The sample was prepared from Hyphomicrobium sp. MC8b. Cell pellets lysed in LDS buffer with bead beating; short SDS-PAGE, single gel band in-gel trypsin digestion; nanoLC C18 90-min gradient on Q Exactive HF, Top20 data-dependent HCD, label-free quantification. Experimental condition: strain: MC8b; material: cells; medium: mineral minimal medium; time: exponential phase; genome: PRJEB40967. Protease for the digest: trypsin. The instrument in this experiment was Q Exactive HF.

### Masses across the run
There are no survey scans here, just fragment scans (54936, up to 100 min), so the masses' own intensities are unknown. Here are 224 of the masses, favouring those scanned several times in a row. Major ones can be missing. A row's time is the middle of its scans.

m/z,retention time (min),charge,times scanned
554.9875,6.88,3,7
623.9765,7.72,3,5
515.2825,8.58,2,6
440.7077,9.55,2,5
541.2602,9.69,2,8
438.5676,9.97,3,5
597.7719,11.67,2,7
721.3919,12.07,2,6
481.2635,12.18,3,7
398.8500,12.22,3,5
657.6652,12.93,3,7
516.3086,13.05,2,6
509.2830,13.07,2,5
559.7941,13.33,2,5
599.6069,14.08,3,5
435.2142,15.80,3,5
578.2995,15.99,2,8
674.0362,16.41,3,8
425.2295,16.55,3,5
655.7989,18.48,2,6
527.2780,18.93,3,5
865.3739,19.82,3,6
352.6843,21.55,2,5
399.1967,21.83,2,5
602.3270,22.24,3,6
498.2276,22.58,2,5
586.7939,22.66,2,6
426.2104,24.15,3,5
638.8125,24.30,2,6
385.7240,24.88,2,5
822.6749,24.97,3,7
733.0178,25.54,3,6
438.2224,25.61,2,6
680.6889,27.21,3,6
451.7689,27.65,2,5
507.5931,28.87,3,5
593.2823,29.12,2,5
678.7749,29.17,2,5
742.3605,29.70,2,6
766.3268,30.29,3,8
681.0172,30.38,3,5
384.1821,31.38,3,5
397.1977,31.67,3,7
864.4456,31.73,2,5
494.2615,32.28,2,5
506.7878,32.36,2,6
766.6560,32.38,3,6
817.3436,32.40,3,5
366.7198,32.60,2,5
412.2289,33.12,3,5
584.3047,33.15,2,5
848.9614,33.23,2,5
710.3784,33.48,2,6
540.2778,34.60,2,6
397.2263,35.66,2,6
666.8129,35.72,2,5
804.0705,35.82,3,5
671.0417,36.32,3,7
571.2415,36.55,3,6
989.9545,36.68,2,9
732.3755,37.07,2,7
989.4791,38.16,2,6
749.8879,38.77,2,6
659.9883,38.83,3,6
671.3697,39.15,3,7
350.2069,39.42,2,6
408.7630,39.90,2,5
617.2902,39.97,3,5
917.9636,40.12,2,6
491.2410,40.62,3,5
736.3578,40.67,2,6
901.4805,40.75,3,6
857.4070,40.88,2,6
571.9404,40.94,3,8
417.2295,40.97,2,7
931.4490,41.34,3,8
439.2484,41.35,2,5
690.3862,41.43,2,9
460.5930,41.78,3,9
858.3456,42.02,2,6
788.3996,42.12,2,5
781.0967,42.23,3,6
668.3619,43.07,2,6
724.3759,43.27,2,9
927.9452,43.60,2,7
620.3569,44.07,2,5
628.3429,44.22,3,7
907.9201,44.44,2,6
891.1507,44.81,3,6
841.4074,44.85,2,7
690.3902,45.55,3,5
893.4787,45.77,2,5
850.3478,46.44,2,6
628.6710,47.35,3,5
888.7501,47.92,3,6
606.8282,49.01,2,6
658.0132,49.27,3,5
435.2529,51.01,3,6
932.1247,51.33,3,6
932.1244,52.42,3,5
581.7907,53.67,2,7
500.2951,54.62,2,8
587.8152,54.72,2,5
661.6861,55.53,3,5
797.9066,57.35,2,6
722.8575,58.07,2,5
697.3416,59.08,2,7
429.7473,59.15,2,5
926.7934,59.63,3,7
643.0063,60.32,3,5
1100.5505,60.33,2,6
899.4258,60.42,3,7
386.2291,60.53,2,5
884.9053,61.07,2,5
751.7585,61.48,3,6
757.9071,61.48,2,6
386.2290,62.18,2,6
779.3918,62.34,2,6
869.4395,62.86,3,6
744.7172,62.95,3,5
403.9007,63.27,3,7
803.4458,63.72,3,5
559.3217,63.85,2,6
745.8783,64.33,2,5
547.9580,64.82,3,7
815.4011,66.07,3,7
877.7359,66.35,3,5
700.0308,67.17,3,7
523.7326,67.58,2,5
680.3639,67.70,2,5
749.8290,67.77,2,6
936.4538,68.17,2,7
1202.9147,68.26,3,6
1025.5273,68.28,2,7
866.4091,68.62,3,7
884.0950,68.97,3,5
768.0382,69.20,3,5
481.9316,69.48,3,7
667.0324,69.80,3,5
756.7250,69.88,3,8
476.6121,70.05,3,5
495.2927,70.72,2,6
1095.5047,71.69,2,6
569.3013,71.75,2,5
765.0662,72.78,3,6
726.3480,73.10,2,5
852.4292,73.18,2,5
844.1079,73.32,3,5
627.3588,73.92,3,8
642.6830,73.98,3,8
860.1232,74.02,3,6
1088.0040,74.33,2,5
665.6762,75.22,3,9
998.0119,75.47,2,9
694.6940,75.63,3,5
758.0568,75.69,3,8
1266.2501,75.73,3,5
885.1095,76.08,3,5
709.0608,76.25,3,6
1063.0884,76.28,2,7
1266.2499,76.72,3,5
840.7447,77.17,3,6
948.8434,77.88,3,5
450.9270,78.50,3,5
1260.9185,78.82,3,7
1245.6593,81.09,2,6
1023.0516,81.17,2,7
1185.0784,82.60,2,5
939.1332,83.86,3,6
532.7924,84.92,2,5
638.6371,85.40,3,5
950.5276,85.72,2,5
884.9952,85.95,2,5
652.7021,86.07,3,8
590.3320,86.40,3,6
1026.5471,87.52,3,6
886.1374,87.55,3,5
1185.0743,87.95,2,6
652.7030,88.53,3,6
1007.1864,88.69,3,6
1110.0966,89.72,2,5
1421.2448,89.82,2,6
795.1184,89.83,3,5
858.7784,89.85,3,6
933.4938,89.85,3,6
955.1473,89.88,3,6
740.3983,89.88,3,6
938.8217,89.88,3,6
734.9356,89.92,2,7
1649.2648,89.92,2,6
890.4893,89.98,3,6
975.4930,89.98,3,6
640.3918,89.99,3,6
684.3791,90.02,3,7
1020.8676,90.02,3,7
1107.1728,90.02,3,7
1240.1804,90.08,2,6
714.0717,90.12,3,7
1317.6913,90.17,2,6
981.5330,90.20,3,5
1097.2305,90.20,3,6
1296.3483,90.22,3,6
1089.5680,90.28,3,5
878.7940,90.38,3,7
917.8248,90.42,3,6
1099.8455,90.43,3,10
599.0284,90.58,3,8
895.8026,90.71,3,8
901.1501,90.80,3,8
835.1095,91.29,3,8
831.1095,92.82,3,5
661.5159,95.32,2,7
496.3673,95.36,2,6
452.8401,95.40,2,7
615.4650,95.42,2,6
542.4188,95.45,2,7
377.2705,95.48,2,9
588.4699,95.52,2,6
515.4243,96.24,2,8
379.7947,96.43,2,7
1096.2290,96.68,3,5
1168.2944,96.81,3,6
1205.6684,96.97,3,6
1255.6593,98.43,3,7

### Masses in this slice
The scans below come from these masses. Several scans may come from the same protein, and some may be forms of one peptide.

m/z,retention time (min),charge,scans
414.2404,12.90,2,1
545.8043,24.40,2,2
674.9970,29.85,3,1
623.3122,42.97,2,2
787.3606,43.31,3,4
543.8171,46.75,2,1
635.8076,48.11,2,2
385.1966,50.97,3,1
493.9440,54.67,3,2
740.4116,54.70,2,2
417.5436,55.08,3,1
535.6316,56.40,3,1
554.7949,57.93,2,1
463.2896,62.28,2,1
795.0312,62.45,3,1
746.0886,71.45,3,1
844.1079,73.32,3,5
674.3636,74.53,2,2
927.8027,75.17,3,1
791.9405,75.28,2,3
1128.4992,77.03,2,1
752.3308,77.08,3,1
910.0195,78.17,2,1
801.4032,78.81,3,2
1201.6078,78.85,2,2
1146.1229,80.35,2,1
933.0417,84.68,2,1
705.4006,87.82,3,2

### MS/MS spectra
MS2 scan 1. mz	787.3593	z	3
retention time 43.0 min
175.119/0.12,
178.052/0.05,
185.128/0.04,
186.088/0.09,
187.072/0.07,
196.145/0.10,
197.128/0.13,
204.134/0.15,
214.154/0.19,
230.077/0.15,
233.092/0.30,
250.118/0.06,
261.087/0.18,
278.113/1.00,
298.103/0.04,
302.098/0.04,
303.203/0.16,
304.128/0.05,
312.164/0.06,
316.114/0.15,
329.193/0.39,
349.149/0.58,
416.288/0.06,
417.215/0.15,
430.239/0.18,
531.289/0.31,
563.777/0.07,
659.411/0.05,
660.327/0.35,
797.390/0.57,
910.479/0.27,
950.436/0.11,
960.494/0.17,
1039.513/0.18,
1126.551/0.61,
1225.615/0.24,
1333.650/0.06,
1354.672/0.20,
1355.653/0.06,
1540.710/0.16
Annotation: no assignments
Suggested sequence: not identified

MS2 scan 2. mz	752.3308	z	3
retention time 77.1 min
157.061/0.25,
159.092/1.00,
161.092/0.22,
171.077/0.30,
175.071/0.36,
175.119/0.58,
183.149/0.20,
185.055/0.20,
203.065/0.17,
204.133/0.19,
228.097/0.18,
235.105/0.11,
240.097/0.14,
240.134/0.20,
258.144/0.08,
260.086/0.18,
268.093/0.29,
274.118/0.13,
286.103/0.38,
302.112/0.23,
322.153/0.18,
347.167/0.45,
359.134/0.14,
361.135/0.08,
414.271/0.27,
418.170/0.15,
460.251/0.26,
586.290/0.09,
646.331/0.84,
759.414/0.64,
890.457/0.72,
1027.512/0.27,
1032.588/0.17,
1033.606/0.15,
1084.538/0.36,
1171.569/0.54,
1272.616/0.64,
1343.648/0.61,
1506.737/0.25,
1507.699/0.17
Annotation: 175.119 y1+ | 347.167 y3+ | 460.251 y4+ | 646.331 y5+ | 759.414 y6+ | 890.457 y7+ | 1027.512 y8+ | 1084.538 y9+ | 1171.569 y10+ | 586.290 y10++ | 1272.616 y11+ | 1343.648 y12+ | 203.065 b2+ | 185.055 b2-H2O+ | 286.103 b3-H2O+ | 175.071 a2+ | 260.086 SGD internal | 274.118 DW-CO internal | 302.112 DW internal | 359.134 GDW internal | 361.135 TSGD internal | 159.092 imm W
Suggested sequence: DSTSGDWYATSGHMIWIGDR
Confidence: 99%
Protein: Phospho-2-dehydro-3-deoxyheptonate aldolase (SAMN04488557_4138, A0A1I7NWV3, Hyphomicrobium facile)

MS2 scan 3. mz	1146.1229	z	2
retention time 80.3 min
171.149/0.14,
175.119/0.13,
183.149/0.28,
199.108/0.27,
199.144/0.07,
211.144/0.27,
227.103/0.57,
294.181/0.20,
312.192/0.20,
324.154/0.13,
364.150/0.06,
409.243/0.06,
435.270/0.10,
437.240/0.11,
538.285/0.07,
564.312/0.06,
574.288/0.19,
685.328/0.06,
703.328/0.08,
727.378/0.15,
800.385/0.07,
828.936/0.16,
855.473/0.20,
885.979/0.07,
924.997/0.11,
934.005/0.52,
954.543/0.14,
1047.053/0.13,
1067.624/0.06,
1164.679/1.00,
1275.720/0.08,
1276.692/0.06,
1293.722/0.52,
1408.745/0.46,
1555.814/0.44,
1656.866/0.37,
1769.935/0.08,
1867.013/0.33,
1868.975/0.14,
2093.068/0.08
Annotation: no assignments
Suggested sequence: not identified

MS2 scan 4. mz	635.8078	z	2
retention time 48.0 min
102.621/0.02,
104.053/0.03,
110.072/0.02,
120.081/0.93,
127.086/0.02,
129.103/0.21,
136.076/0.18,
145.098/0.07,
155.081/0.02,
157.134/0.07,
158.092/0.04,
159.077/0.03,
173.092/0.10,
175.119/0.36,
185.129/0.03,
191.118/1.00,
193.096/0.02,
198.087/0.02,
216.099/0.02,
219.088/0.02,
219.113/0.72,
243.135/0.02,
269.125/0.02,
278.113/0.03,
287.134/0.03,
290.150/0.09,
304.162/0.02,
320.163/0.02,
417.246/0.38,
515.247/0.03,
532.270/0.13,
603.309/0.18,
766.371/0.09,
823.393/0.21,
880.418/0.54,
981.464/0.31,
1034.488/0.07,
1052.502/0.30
Annotation: 175.119 y1+ | 304.162 y2+ | 417.246 y3+ | 532.270 y4+ | 603.309 y5+ | 766.371 y6+ | 823.393 y7+ | 880.418 y8+ | 981.464 y9+ | 1052.502 y10+ | 219.113 b2+ | 290.150 b3+ | 158.092 y1-NH3+ | 287.134 y2-NH3+ | 515.247 y4-NH3+ | 1034.488 y10-H2O+ | 191.118 a2+ | 145.098 AT-CO internal | 155.081 AT-H2O internal | 159.077 TG internal | 173.092 AT internal | 198.087 TGG-H2O internal | 216.099 TGG internal | 243.135 LE internal | 278.113 GGY internal | 120.081 imm F | 136.076 imm Y
Suggested sequence: AFATGGYADLER
Confidence: 99%
Protein: Phospho-2-dehydro-3-deoxyheptonate aldolase (SAMN04488557_4138, A0A1I7NWV3, Hyphomicrobium facile)

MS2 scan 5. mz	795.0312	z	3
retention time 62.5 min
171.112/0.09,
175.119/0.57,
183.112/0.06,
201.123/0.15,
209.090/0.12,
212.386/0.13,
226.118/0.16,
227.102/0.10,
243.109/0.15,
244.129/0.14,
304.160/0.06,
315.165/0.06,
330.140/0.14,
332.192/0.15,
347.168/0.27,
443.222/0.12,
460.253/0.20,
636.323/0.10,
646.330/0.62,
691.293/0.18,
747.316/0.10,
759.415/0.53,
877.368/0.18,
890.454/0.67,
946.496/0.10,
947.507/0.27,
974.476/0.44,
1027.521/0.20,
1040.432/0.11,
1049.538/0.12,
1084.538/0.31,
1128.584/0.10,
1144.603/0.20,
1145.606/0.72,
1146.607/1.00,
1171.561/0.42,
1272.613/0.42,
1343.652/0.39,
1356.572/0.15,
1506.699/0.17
Against scan 2, the neutral mass is about 128.10 Da heavier. Shared peaks include scan 2's y5+, y6+, y7+, y8+, y9+, y10+, y11+ and y12+.
Annotation: 175.119 y1+ | 347.168 y3+ | 460.253 y4+ | 646.330 y5+ | 759.415 y6+ | 890.454 y7+ | 1027.521 y8+ | 1084.538 y9+ | 1171.561 y10+ | 1272.613 y11+ | 1343.652 y12+ | 244.129 b2+ | 691.293 b7+ | 877.368 b8+ | 1040.432 b9+ | 1356.572 b13+ | 747.316 b14++ | 330.140 y3-NH3+ | 443.222 y4-NH3+ | 226.118 b2-H2O+ | 227.102 b2-NH3+ | 171.112 IG internal
Suggested sequence: KDSTSGDWYATSGHMIWIGDR
Confidence: 99%
Protein: Phospho-2-dehydro-3-deoxyheptonate aldolase (SAMN04488557_4138, A0A1I7NWV3, Hyphomicrobium facile)

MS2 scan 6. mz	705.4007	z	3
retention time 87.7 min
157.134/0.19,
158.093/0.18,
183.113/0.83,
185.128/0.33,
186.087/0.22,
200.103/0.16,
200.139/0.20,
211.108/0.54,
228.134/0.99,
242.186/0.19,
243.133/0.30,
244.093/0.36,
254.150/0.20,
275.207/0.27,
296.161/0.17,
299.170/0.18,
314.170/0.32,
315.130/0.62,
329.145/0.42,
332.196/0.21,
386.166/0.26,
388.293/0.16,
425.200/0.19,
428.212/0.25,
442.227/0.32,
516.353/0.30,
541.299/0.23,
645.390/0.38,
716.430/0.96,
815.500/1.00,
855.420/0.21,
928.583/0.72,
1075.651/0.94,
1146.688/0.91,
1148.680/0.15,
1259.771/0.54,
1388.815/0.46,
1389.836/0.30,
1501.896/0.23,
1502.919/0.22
Annotation: 275.207 y2+ | 388.293 y3+ | 516.353 y4+ | 645.390 y5+ | 716.430 y6+ | 815.500 y7+ | 928.583 y8+ | 1075.651 y9+ | 1146.688 y10+ | 1259.771 y11+ | 1388.815 y12+ | 1501.896 y13+ | 228.134 b2+ | 299.170 b3+ | 855.420 b8+ | 211.108 b2-NH3+ | 200.139 a2+ | 157.134 AL-CO internal | 158.093 NA-CO internal | 185.128 AL internal | 186.087 NA internal | 200.103 QA internal | 242.186 LK internal | 243.133 LE internal | 244.093 DQ internal | 296.161 ALE-H2O internal | 314.170 ALE internal | 315.130 ADQ internal | 329.145 AEQ internal | 332.196 LAF internal | 386.166 ADQA internal | 428.212 DQAL internal | 442.227 QALE internal
Suggested sequence: LNADQALELAFLVAEQLKK
Confidence: 99%
Protein: Phospho-2-dehydro-3-deoxyheptonate aldolase (SAMN04488557_4138, A0A1I7NWV3, Hyphomicrobium facile)

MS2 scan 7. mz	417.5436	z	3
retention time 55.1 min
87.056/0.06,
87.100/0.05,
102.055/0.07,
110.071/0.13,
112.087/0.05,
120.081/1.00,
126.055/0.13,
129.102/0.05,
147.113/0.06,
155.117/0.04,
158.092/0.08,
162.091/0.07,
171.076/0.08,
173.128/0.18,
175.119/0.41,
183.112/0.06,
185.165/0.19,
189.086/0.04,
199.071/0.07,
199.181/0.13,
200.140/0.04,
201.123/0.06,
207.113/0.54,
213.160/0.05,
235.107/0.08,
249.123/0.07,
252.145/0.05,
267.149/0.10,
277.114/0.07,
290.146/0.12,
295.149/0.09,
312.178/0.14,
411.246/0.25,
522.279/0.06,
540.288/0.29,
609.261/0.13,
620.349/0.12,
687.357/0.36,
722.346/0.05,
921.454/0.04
Annotation: 175.119 y1+ | 312.178 y2+ | 411.246 y3+ | 540.288 y4+ | 687.357 y5+ | 921.454 y7+ | 158.092 y1-NH3+ | 295.149 y2-NH3+ | 522.279 y4-H2O+ | 199.071 b2-H2O+ | 102.055 a1+ | 189.086 a2+ | 173.128 SL-CO internal | 183.112 SL-H2O internal | 201.123 SL internal | 207.113 SF-CO internal | 235.107 SF internal | 110.071 imm H | 112.087 imm R-NH3 | 120.081 imm F
Suggested sequence: ESLSFFEVHR
Confidence: 99%
Protein: Phospho-2-dehydro-3-deoxyheptonate aldolase (SAMN04488557_4138, A0A1I7NWV3, Hyphomicrobium facile)

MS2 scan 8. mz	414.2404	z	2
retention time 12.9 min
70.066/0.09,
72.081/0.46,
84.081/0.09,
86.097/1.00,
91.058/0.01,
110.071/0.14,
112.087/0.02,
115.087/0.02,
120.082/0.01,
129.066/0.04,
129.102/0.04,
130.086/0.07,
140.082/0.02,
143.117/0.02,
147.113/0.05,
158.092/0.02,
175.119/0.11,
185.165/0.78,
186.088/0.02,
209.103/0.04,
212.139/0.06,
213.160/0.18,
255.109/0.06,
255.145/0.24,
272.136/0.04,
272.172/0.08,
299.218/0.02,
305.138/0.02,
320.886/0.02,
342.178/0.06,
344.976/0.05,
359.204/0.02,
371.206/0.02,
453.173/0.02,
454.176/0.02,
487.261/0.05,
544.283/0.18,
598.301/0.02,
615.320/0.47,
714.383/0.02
Annotation: 175.119 y1+ | 272.172 y2+ | 359.204 y3+ | 487.261 y5+ | 544.283 y6+ | 615.320 y7+ | 714.383 y8+ | 213.160 b2+ | 158.092 y1-NH3+ | 255.145 y2-NH3+ | 342.178 y3-NH3+ | 185.165 a2+ | 129.066 AG internal | 186.088 AGG internal | 70.066 imm P | 72.081 imm V | 86.097 imm L/I | 112.087 imm R-NH3
Suggested sequence: LVAGGASPR
Confidence: 99%

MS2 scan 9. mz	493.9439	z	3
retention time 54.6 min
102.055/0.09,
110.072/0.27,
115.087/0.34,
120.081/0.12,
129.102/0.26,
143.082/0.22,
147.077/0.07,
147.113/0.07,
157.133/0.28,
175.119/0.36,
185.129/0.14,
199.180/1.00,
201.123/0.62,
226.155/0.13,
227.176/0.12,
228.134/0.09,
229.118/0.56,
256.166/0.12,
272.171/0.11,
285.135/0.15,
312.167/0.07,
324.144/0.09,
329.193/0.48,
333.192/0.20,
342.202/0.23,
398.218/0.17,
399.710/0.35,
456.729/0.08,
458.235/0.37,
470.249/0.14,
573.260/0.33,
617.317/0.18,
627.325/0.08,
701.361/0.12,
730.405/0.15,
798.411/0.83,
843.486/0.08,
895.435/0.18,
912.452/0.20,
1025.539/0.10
Annotation: 175.119 y1+ | 329.193 y3+ | 458.235 y4+ | 573.260 y5+ | 701.361 y6+ | 798.411 y7+ | 399.710 y7++ | 912.452 y8+ | 456.729 y8++ | 1025.539 y9+ | 627.325 y11++ | 227.176 b2+ | 342.202 b3+ | 312.167 y3-NH3+ | 895.435 y8-NH3+ | 199.180 a2+ | 201.123 ID-CO internal | 226.155 PK internal | 228.134 LN internal | 229.118 ID internal | 102.055 imm E
Suggested sequence: LIDLLNPKDEPGR
Confidence: 50%
Lower-ranked matches: LIDILNPKDEPGR (50%)
The sequence fits with Ile and with Leu.
Protein: Phospho-2-dehydro-3-deoxyheptonate aldolase (SAMN04488557_4138, A0A1I7NWV3, Hyphomicrobium facile)

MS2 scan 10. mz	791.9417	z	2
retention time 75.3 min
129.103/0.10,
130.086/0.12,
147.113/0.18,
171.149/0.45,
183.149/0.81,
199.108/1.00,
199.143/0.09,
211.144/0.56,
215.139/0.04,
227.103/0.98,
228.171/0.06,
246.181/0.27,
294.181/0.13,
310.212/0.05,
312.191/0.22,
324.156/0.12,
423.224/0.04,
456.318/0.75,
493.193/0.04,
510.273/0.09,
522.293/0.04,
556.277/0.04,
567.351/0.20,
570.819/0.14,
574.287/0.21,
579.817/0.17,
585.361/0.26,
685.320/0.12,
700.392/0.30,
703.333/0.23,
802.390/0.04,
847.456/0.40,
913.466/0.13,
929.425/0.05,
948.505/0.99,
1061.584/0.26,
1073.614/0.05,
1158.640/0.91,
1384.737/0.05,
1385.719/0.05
Annotation: no assignments
Suggested sequence: not identified

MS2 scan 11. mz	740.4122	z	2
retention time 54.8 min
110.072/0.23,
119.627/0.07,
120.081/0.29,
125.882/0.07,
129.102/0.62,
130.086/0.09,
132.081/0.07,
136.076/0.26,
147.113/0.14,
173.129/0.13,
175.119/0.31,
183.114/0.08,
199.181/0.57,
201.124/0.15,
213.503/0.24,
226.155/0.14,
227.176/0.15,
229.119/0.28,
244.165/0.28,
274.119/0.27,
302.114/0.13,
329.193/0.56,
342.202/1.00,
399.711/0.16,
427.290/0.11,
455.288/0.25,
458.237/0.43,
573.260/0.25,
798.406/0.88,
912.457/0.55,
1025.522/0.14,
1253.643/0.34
Annotation: 175.119 y1+ | 329.193 y3+ | 458.237 y4+ | 573.260 y5+ | 798.406 y7+ | 399.711 y7++ | 912.457 y8+ | 1025.522 y9+ | 1253.643 y11+ | 227.176 b2+ | 342.202 b3+ | 455.288 b4+ | 199.181 a2+ | 427.290 a4+ | 201.124 ID-CO internal | 226.155 PK internal | 229.119 ID internal
Suggested sequence: LIDLLNPKDEPGR
Confidence: 50%
Lower-ranked matches: LIDILNPKDEPGR (50%)
The sequence fits with Ile and with Leu.
Protein: Phospho-2-dehydro-3-deoxyheptonate aldolase (SAMN04488557_4138, A0A1I7NWV3, Hyphomicrobium facile)

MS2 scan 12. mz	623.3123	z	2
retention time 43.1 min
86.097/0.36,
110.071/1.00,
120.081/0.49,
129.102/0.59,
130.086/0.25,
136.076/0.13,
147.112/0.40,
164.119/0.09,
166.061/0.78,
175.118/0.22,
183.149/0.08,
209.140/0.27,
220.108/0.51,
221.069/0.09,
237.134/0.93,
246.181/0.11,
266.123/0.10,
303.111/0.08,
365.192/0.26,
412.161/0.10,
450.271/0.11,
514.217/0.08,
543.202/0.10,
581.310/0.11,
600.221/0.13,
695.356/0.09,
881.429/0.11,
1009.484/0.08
Annotation: 147.112 y1+ | 246.181 y2+ | 450.271 y4+ | 581.310 y5+ | 695.356 y6+ | 881.429 y7+ | 1009.484 y8+ | 237.134 b2+ | 365.192 b3+ | 129.102 y1-H2O+ | 130.086 y1-NH3+ | 209.140 a2+ | 266.123 HQ internal | 303.111 NMG internal | 110.071 imm H | 120.081 imm F
Suggested sequence: VHQWNMGFVK
Confidence: 99%
Protein: Phospho-2-dehydro-3-deoxyheptonate aldolase (SAMN04488557_4138, A0A1I7NWV3, Hyphomicrobium facile)

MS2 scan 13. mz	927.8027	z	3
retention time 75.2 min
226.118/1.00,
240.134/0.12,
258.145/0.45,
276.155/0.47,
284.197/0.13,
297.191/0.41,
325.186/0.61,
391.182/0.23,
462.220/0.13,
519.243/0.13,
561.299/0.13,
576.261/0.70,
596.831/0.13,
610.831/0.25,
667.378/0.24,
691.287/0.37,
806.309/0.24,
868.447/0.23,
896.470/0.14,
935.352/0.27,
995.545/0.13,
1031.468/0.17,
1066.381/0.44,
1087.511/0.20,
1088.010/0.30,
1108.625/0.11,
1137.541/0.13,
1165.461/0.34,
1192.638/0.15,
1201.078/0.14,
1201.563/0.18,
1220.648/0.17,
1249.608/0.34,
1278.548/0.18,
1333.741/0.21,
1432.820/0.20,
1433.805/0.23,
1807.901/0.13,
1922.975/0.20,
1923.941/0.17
Annotation: 276.155 y2+ | 391.182 y3+ | 1201.078 y23++ | 1249.608 y24++ | 284.197 b3+ | 995.545 b19++ | 258.145 y2-H2O+
Suggested sequence: ALVPGAIINC[Carbamidomethyl]RPVGVLVMEDDGGGDEK
Confidence: 60%

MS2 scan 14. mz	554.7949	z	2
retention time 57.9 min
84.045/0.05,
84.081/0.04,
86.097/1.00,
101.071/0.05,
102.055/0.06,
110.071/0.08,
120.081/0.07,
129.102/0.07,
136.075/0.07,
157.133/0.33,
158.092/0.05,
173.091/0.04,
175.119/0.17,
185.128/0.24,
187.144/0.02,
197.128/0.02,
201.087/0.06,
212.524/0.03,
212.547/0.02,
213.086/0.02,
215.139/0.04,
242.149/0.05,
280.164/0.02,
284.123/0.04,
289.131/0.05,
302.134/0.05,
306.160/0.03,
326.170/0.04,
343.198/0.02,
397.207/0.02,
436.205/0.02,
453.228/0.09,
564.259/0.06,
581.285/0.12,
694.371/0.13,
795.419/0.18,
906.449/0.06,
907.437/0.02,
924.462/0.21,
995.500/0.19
Annotation: 175.119 y1+ | 306.160 y2+ | 453.228 y3+ | 581.285 y4+ | 694.371 y5+ | 795.419 y6+ | 924.462 y7+ | 995.500 y8+ | 185.128 b2+ | 158.092 y1-NH3+ | 289.131 y2-NH3+ | 436.205 y3-NH3+ | 564.259 y4-NH3+ | 906.449 y7-H2O+ | 907.437 y7-NH3+ | 397.207 b4-H2O+ | 157.133 a2+ | 173.091 AE-CO internal | 187.144 TL-CO internal | 197.128 TL-H2O internal | 201.087 AE internal | 215.139 TL internal | 242.149 LQ internal | 284.123 AET-H2O internal | 302.134 AET internal | 343.198 TLQ internal | 84.045 imm E-H2O | 86.097 imm L/I | 101.071 imm Q | 102.055 imm E | 120.081 imm F
Suggested sequence: IAETLQFMR
Confidence: 99%
Protein: a variant or close relative of Phospho-2-dehydro-3-deoxyheptonate aldolase (SAMN04488557_4138, A0A1I7NWV3, Hyphomicrobium facile)

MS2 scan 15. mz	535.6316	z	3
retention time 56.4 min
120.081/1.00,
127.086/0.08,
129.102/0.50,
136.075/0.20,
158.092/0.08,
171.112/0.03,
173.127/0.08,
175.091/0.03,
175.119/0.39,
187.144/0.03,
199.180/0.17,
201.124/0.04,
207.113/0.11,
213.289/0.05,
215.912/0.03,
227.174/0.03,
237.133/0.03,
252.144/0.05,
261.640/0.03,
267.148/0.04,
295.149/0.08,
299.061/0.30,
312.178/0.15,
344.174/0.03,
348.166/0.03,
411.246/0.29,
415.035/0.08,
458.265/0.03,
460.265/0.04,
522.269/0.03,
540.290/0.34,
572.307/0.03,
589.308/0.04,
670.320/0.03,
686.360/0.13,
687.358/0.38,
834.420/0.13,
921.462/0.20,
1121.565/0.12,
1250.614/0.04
Compared with scan 7, the neutral mass is about 354.26 Da heavier. Shared peaks include scan 7's y1+, y2+, y3+, y4+, y5+ and y7+.
Annotation: 175.119 y1+ | 312.178 y2+ | 411.246 y3+ | 540.290 y4+ | 687.358 y5+ | 834.420 y6+ | 921.462 y7+ | 1121.565 y9+ | 1250.614 y10+ | 227.174 b2+ | 158.092 y1-NH3+ | 295.149 y2-NH3+ | 522.269 y4-H2O+ | 261.640 y4-H2O++ | 670.320 y5-NH3+ | 589.308 b10-NH3++ | 199.180 a2+ | 173.127 SL-CO internal | 201.124 SL internal | 237.133 VH internal | 120.081 imm F
Suggested sequence: ILKESLSFFEVHR
Confidence: 99%
Protein: Phospho-2-dehydro-3-deoxyheptonate aldolase (SAMN04488557_4138, A0A1I7NWV3, Hyphomicrobium facile)

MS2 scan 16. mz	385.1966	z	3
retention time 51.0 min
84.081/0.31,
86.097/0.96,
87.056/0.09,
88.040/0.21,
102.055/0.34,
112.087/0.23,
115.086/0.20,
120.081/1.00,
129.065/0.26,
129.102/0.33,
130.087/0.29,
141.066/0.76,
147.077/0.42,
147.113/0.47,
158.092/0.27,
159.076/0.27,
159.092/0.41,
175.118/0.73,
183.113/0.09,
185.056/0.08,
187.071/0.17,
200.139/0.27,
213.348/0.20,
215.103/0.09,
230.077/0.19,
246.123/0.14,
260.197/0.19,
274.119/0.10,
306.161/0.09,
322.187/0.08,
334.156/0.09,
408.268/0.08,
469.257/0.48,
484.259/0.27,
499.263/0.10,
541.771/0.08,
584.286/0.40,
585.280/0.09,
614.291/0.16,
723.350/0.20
Annotation: 175.118 y1+ | 322.187 y2+ | 469.257 y3+ | 584.286 y4+ | 484.259 y7++ | 541.771 y8++ | 187.071 b2+ | 158.092 y1-NH3+ | 723.350 y5-NH3+ | 334.156 b6-H2O++ | 159.076 a2+ | 230.077 DN internal | 499.263 DNIR internal | 86.097 imm L/I | 87.056 imm N | 88.040 imm D | 112.087 imm R-NH3 | 120.081 imm F
Suggested sequence: ADNIRDFFR
Confidence: 99%
Protein: Phospho-2-dehydro-3-deoxyheptonate aldolase (SAMN04488557_4138, A0A1I7NWV3, Hyphomicrobium facile)

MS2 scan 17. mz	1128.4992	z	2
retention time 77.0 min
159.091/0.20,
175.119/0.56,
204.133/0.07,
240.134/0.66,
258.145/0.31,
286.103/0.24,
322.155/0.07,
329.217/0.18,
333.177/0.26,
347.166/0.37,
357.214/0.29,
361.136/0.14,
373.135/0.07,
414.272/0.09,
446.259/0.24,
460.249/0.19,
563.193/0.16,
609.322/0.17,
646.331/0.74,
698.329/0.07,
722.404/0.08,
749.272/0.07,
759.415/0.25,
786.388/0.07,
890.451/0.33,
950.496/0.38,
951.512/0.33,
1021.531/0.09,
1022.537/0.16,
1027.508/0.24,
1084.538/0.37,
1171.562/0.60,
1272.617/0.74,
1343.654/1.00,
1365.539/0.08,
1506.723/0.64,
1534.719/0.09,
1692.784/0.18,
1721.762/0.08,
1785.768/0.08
Annotation: 175.119 y1+ | 347.166 y3+ | 460.249 y4+ | 646.331 y5+ | 759.415 y6+ | 890.451 y7+ | 1027.508 y8+ | 1084.538 y9+ | 1171.562 y10+ | 1272.617 y11+ | 1343.654 y12+ | 1506.723 y13+ | 1692.784 y14+ | 563.193 b6+ | 749.272 b7+ | 1365.539 b13+ | 286.103 b3-H2O+ | 373.135 b4-H2O+ | 361.136 TSGD internal | 159.091 imm W
Suggested sequence: DSTSGDWYATSGHMIWIGDR at M+1
Confidence: 99%
Protein: Phospho-2-dehydro-3-deoxyheptonate aldolase (SAMN04488557_4138, A0A1I7NWV3, Hyphomicrobium facile)

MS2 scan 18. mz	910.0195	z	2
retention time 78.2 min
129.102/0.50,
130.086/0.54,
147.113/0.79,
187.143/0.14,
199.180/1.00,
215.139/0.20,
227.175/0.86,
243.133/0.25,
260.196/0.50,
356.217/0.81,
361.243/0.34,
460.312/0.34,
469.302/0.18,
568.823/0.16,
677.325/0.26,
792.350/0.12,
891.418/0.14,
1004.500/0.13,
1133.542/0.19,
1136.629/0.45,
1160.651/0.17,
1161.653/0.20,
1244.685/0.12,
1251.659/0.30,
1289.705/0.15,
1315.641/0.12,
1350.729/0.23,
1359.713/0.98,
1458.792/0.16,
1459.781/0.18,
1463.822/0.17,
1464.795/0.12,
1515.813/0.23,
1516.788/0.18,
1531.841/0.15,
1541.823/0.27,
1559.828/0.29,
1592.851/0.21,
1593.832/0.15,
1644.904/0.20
Annotation: 147.113 y1+ | 260.196 y2+ | 227.175 b2+ | 356.217 b3+ | 469.302 b4+ | 1244.685 b10+ | 1359.713 b11+ | 1458.792 b12+ | 129.102 y1-H2O+ | 130.086 y1-NH3+ | 199.180 a2+ | 215.139 LE-CO internal | 243.133 LE internal
Suggested sequence: ILELVDYRLEDVVIK at M+2
Confidence: 90%
Protein: Acetoacetate decarboxylase (adc, N0B5W6, Hyphomicrobium denitrificans)

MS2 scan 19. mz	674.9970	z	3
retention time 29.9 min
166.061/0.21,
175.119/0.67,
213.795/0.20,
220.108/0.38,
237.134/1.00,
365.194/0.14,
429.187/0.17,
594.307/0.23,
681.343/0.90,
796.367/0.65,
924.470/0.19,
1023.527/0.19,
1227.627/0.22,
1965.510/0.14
Against scan 12, the neutral mass is about 777.36 Da heavier. Shared peaks include that scan's b2+ and b3+. Moved by the same mass: that scan's y1+ to 924.470 (y8+ here), y2+ to 1023.527 (y9+ here).
Annotation: 175.119 y1+ | 594.307 y5+ | 681.343 y6+ | 924.470 y8+ | 1023.527 y9+ | 237.134 b2+ | 365.194 b3+ | 796.367 b6+ | 1227.627 b10+ | 429.187 QWN internal
Suggested sequence: VHQWNMGFVKDSPQGHR
Confidence: 99%
Protein: a variant or close relative of Phospho-2-dehydro-3-deoxyheptonate aldolase (SAMN04488557_4138, A0A1I7NWV3, Hyphomicrobium facile)

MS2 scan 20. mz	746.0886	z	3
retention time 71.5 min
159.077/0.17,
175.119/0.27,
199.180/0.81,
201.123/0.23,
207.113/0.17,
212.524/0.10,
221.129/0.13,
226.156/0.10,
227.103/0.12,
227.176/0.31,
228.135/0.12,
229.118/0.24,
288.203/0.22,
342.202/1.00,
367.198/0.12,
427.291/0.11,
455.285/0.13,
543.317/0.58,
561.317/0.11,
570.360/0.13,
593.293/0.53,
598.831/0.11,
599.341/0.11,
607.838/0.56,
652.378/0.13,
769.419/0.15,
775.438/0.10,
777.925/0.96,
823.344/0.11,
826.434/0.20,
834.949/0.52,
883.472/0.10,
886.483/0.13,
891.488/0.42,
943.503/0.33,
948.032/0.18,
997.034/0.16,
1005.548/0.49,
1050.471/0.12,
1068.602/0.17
Annotation: 175.119 y1+ | 561.317 y4+ | 543.317 y9++ | 607.838 y10++ | 777.925 y13++ | 834.949 y14++ | 891.488 y15++ | 948.032 y16++ | 1005.548 y17++ | 227.176 b2+ | 342.202 b3+ | 455.285 b4+ | 1068.602 y9-NH3+ | 598.831 y10-H2O++ | 769.419 y13-NH3++ | 826.434 y14-NH3++ | 997.034 y17-NH3++ | 199.180 a2+ | 427.291 a4+ | 201.123 ID-CO internal | 226.156 PK internal | 227.103 EP internal | 228.135 LN internal | 229.118 ID internal
Suggested sequence: LIDLLNPKDEPGRLTLIC[Carbamidomethyl]R
Confidence: 50%
Lower-ranked matches: LIDILNPKDEPGRLTLIC[Carbamidomethyl]R (50%)
The sequence fits with Ile and with Leu.
Protein: Phospho-2-dehydro-3-deoxyheptonate aldolase (SAMN04488557_4138, A0A1I7NWV3, Hyphomicrobium facile)

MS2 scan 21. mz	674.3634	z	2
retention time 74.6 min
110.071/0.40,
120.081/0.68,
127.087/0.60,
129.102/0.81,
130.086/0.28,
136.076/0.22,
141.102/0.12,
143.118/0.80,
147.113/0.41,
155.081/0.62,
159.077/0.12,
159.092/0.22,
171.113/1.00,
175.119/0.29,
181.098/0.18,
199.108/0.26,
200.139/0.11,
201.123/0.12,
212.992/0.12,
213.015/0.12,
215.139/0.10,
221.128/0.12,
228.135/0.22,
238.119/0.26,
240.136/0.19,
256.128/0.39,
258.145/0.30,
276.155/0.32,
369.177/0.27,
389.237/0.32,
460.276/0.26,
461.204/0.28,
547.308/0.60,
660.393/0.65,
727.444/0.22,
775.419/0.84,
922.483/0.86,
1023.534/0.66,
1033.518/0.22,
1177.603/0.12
Annotation: no assignments
Suggested sequence: unassigned

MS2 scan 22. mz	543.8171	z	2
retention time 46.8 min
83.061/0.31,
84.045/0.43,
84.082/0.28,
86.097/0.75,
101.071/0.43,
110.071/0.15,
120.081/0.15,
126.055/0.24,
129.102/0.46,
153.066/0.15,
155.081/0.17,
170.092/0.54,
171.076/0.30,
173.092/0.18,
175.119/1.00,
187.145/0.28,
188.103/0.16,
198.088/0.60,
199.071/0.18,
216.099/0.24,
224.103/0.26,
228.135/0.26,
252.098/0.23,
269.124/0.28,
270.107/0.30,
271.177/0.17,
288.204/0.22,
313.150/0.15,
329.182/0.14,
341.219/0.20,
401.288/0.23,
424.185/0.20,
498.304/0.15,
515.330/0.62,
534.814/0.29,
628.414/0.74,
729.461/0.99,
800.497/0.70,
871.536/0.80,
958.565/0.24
Annotation: 175.119 y1+ | 288.204 y2+ | 401.288 y3+ | 515.330 y4+ | 628.414 y5+ | 729.461 y6+ | 800.497 y7+ | 871.536 y8+ | 958.565 y9+ | 216.099 b2+ | 271.177 y2-NH3+ | 498.304 y4-NH3+ | 198.088 b2-H2O+ | 199.071 b2-NH3+ | 269.124 b3-H2O+ | 270.107 b3-NH3+ | 101.071 a1+ | 188.103 a2+ | 534.814 precursor-H2O++ | 155.081 AT-H2O internal | 173.092 AT internal | 228.135 LN internal | 329.182 TLN internal | 341.219 LNL internal | 84.045 imm Q-NH3 | 86.097 imm L/I
Suggested sequence: QSAATLNLIR
Confidence: 99%
Protein: Phospho-2-dehydro-3-deoxyheptonate aldolase (SAMN04488557_4138, A0A1I7NWV3, Hyphomicrobium facile)

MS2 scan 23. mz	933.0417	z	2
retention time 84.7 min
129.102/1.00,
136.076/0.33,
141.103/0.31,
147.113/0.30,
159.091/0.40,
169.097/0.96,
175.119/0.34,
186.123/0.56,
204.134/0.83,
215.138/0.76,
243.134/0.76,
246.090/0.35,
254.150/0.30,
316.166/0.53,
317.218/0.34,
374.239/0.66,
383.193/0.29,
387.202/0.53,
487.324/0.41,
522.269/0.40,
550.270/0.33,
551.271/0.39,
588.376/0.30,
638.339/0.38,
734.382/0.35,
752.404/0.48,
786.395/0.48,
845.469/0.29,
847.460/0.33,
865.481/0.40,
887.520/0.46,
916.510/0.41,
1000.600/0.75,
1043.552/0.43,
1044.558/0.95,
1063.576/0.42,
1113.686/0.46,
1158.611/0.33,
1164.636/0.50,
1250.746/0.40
Annotation: 147.113 y1+ | 204.134 y2+ | 317.218 y3+ | 374.239 y4+ | 487.324 y5+ | 588.376 y6+ | 887.520 y9+ | 1000.600 y10+ | 1113.686 y11+ | 1250.746 y12+ | 243.134 b2+ | 865.481 b8+ | 1164.636 b11+ | 129.102 y1-H2O+ | 186.123 y2-H2O+ | 734.382 b7-H2O+ | 847.460 b8-H2O+ | 215.138 a2+
Suggested sequence: E[Methyl]VISATHILADLTLGLGK
Confidence: 85%
Protein: Acetoacetate decarboxylase (adc, N0B5W6, Hyphomicrobium denitrificans)

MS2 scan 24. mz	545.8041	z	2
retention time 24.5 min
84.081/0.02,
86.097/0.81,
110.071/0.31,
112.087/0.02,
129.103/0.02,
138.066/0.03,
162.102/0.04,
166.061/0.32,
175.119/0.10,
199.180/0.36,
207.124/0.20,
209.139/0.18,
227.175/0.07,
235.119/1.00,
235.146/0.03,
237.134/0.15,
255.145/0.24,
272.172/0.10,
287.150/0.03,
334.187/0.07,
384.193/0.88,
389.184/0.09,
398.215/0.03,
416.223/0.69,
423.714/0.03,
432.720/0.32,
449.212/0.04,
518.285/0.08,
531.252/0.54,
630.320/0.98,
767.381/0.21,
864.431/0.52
Annotation: 175.119 y1+ | 272.172 y2+ | 416.223 y4+ | 531.252 y5+ | 630.320 y6+ | 767.381 y7+ | 384.193 y7++ | 864.431 y8+ | 432.720 y8++ | 227.175 b2+ | 255.145 y2-NH3+ | 398.215 y4-H2O+ | 423.714 y8-H2O++ | 199.180 a2+ | 207.124 PH-CO internal | 209.139 HV-CO internal | 235.119 PH internal | 237.134 HV internal | 334.187 PHV internal | 449.212 PHVD internal | 86.097 imm L/I | 110.071 imm H | 112.087 imm R-NH3
Suggested sequence: IIPHVDGSPR
Confidence: 99%
Protein: Acetoacetate decarboxylase (adc, N0B5W6, Hyphomicrobium denitrificans)

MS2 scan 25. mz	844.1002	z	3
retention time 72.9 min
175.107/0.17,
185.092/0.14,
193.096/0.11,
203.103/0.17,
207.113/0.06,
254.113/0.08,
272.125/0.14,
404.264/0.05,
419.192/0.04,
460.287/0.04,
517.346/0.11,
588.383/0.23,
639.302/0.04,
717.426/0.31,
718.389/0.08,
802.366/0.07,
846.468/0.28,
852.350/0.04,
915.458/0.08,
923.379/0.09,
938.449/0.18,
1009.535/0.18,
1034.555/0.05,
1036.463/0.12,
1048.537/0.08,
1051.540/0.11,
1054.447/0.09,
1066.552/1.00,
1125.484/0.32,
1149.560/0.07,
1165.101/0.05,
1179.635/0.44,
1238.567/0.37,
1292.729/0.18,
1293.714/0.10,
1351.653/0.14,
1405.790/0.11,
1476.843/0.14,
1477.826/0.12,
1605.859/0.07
Annotation: 404.264 y3+ | 517.346 y4+ | 588.383 y5+ | 717.426 y6+ | 846.468 y7+ | 1009.535 y8+ | 1066.552 y9+ | 1179.635 y10+ | 1292.729 y11+ | 1476.843 y13+ | 203.103 b2+ | 1054.447 b9+ | 1125.484 b10+ | 1238.567 b11+ | 1351.653 b12+ | 1048.537 y9-H2O+ | 185.092 b2-H2O+ | 272.125 b3-H2O+ | 419.192 b4-H2O+ | 175.107 a2+
Suggested sequence: TTSFYTSHEALLLGYEEALTRK
Confidence: 99%
Protein: Phospho-2-dehydro-3-deoxyheptonate aldolase (SAMN04488557_4138, A0A1I7NWV3, Hyphomicrobium facile)

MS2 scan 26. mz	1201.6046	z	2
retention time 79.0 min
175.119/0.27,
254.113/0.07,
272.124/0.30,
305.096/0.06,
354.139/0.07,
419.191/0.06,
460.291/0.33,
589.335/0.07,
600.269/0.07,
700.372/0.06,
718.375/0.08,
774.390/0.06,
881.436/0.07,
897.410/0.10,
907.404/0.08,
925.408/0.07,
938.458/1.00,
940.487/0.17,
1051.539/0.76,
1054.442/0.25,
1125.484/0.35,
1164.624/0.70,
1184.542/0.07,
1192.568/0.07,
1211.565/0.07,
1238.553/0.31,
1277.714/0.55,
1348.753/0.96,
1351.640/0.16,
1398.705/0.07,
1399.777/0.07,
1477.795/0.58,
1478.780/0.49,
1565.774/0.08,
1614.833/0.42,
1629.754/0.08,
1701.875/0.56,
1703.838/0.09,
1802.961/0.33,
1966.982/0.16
Relative to scan 25, the neutral mass is about 128.08 Da lighter. Recurring here: scan 25's b9+, b10+, b11+ and b12+. Shifted by that mass: that scan's y5+ to 460.291 (y4+ here), y6+ to 589.335 (y5+ here), y7+ to 718.375 (y6+ here), y8+ to 881.436 (y7+ here), y9+ to 938.458 (y8+ here).
Annotation: 175.119 y1+ | 460.291 y4+ | 589.335 y5+ | 718.375 y6+ | 881.436 y7+ | 938.458 y8+ | 1051.539 y9+ | 1164.624 y10+ | 1277.714 y11+ | 1348.753 y12+ | 1477.795 y13+ | 1614.833 y14+ | 1701.875 y15+ | 1802.961 y16+ | 600.269 b5+ | 925.408 b8+ | 1054.442 b9+ | 1125.484 b10+ | 1238.553 b11+ | 1351.640 b12+ | 700.372 y6-H2O+ | 272.124 b3-H2O+ | 419.191 b4-H2O+ | 907.404 b8-H2O+ | 897.410 a8+ | 354.139 SHE internal
Suggested sequence: TTSFYTSHEALLLGYEEALTR
Confidence: 90%
Protein: Phospho-2-dehydro-3-deoxyheptonate aldolase (SAMN04488557_4138, A0A1I7NWV3, Hyphomicrobium facile)

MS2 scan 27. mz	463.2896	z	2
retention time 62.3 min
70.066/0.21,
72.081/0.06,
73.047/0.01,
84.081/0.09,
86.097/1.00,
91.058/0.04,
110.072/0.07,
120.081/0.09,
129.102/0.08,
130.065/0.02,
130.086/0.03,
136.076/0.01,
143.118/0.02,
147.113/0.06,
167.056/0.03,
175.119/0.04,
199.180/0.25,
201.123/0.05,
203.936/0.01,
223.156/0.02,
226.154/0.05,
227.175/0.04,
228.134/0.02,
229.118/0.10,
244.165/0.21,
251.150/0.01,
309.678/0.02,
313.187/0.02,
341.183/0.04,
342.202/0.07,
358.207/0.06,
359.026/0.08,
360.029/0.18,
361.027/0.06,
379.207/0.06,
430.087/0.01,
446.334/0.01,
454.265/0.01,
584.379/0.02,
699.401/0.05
Annotation: 147.113 y1+ | 244.165 y2+ | 358.207 y3+ | 584.379 y5+ | 699.401 y6+ | 227.175 b2+ | 342.202 b3+ | 129.102 y1-H2O+ | 130.086 y1-NH3+ | 226.154 y2-H2O+ | 341.183 y3-NH3+ | 454.265 y4-NH3+ | 199.180 a2+ | 201.123 ID-CO internal | 228.134 LN internal | 229.118 ID internal | 70.066 imm P | 84.081 imm K-NH3 | 86.097 imm L/I
Suggested sequence: LIDLLNPK
Confidence: 50%
Lower-ranked matches: LIDILNPK (50%)
The sequence fits with Ile and with Leu.
Protein: Phospho-2-dehydro-3-deoxyheptonate aldolase (SAMN04488557_4138, A0A1I7NWV3, Hyphomicrobium facile)

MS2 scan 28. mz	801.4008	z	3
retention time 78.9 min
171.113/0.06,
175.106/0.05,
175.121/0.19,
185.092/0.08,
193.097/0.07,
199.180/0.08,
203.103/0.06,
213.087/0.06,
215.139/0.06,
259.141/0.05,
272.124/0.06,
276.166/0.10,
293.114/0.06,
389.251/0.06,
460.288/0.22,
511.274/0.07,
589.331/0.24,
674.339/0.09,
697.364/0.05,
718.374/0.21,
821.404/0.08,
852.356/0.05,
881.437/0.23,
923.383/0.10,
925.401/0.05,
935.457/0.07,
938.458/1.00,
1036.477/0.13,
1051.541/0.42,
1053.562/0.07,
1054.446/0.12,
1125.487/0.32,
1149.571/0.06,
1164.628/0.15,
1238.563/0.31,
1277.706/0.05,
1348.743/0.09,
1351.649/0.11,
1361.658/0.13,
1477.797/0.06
Same neutral mass as scan 26, at another charge and at about the same time. Recurring here: that scan's y6+, y7+, y8+, y9+, y10+, y11+, y12+ and y13+.
Annotation: 175.121 y1+ | 276.166 y2+ | 389.251 y3+ | 460.288 y4+ | 589.331 y5+ | 718.374 y6+ | 881.437 y7+ | 938.458 y8+ | 1051.541 y9+ | 1164.628 y10+ | 1277.706 y11+ | 1348.743 y12+ | 1477.797 y13+ | 203.103 b2+ | 925.401 b8+ | 1054.446 b9+ | 1125.487 b10+ | 1238.563 b11+ | 1351.649 b12+ | 259.141 y2-NH3+ | 185.092 b2-H2O+ | 272.124 b3-H2O+ | 175.106 a2+ | 171.113 LG internal | 215.139 LT internal | 293.114 YE internal
Suggested sequence: TTSFYTSHEALLLGYEEALTR
Confidence: 99%
Protein: Phospho-2-dehydro-3-deoxyheptonate aldolase (SAMN04488557_4138, A0A1I7NWV3, Hyphomicrobium facile)

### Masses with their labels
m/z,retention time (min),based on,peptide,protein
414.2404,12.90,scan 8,LVAGGASPR,-
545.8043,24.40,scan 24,IIPHVDGSPR,adc
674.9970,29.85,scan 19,VHQWNMGFVKDSPQGHR,a variant or close relative of Phospho-2-dehydro-3-deoxyheptonate aldolase (A0A1I7NWV3)
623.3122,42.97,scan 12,VHQWNMGFVK,Phospho-2-dehydro-3-deoxyheptonate aldolase (A0A1I7NWV3)
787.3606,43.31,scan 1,not assigned,-
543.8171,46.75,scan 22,QSAATLNLIR,Phospho-2-dehydro-3-deoxyheptonate aldolase (A0A1I7NWV3)
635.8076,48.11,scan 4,AFATGGYADLER,Phospho-2-dehydro-3-deoxyheptonate aldolase (A0A1I7NWV3)
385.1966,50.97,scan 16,ADNIRDFFR,Phospho-2-dehydro-3-deoxyheptonate aldolase (A0A1I7NWV3)
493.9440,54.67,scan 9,LIDLLNPKDEPGR (I or L uncertain),Phospho-2-dehydro-3-deoxyheptonate aldolase (A0A1I7NWV3)
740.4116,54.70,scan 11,LIDLLNPKDEPGR (I or L uncertain),Phospho-2-dehydro-3-deoxyheptonate aldolase (A0A1I7NWV3)
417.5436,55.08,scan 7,ESLSFFEVHR,Phospho-2-dehydro-3-deoxyheptonate aldolase (A0A1I7NWV3)
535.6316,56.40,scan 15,ILKESLSFFEVHR,Phospho-2-dehydro-3-deoxyheptonate aldolase (A0A1I7NWV3)
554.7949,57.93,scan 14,IAETLQFMR,a variant or close relative of Phospho-2-dehydro-3-deoxyheptonate aldolase (A0A1I7NWV3)
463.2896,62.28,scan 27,LIDLLNPK (I or L uncertain),Phospho-2-dehydro-3-deoxyheptonate aldolase (A0A1I7NWV3)
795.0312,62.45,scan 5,KDSTSGDWYATSGHMIWIGDR,Phospho-2-dehydro-3-deoxyheptonate aldolase (A0A1I7NWV3)
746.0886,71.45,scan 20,LIDLLNPKDEPGRLTLIC[Carbamidomethyl]R (I or L uncertain),Phospho-2-dehydro-3-deoxyheptonate aldolase (A0A1I7NWV3)
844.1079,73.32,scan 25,TTSFYTSHEALLLGYEEALTRK,Phospho-2-dehydro-3-deoxyheptonate aldolase (A0A1I7NWV3)
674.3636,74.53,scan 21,not assigned,-
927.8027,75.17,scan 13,ALVPGAIINC[Carbamidomethyl]RPVGVLVMEDDGGGDEK (uncertain),-
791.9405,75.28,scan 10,not assigned,-
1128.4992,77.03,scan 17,DSTSGDWYATSGHMIWIGDR at M+1,Phospho-2-dehydro-3-deoxyheptonate aldolase (A0A1I7NWV3)
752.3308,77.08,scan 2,DSTSGDWYATSGHMIWIGDR,Phospho-2-dehydro-3-deoxyheptonate aldolase (A0A1I7NWV3)
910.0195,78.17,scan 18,ILELVDYRLEDVVIK at M+2,adc
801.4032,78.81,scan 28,TTSFYTSHEALLLGYEEALTR,Phospho-2-dehydro-3-deoxyheptonate aldolase (A0A1I7NWV3)
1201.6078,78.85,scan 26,TTSFYTSHEALLLGYEEALTR,Phospho-2-dehydro-3-deoxyheptonate aldolase (A0A1I7NWV3)
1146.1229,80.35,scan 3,not assigned,-
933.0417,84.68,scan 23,E[Methyl]VISATHILADLTLGLGK,adc
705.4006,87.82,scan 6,LNADQALELAFLVAEQLKK,Phospho-2-dehydro-3-deoxyheptonate aldolase (A0A1I7NWV3)

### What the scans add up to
- Scans 2, 4, 5, 6, 7, 9, 11, 12, 14, 15, 16, 17, 19, 20, 22, 25, 26, 27 and 28: 16 peptides of Phospho-2-dehydro-3-deoxyheptonate aldolase (SAMN04488557_4138, A0A1I7NWV3, Hyphomicrobium facile) or of its close relatives.
- Scans 18, 23 and 24: 3 peptides of Acetoacetate decarboxylase (adc, N0B5W6, Hyphomicrobium denitrificans). These scans cover residues 171-195 and 221-238 of its 252 residues.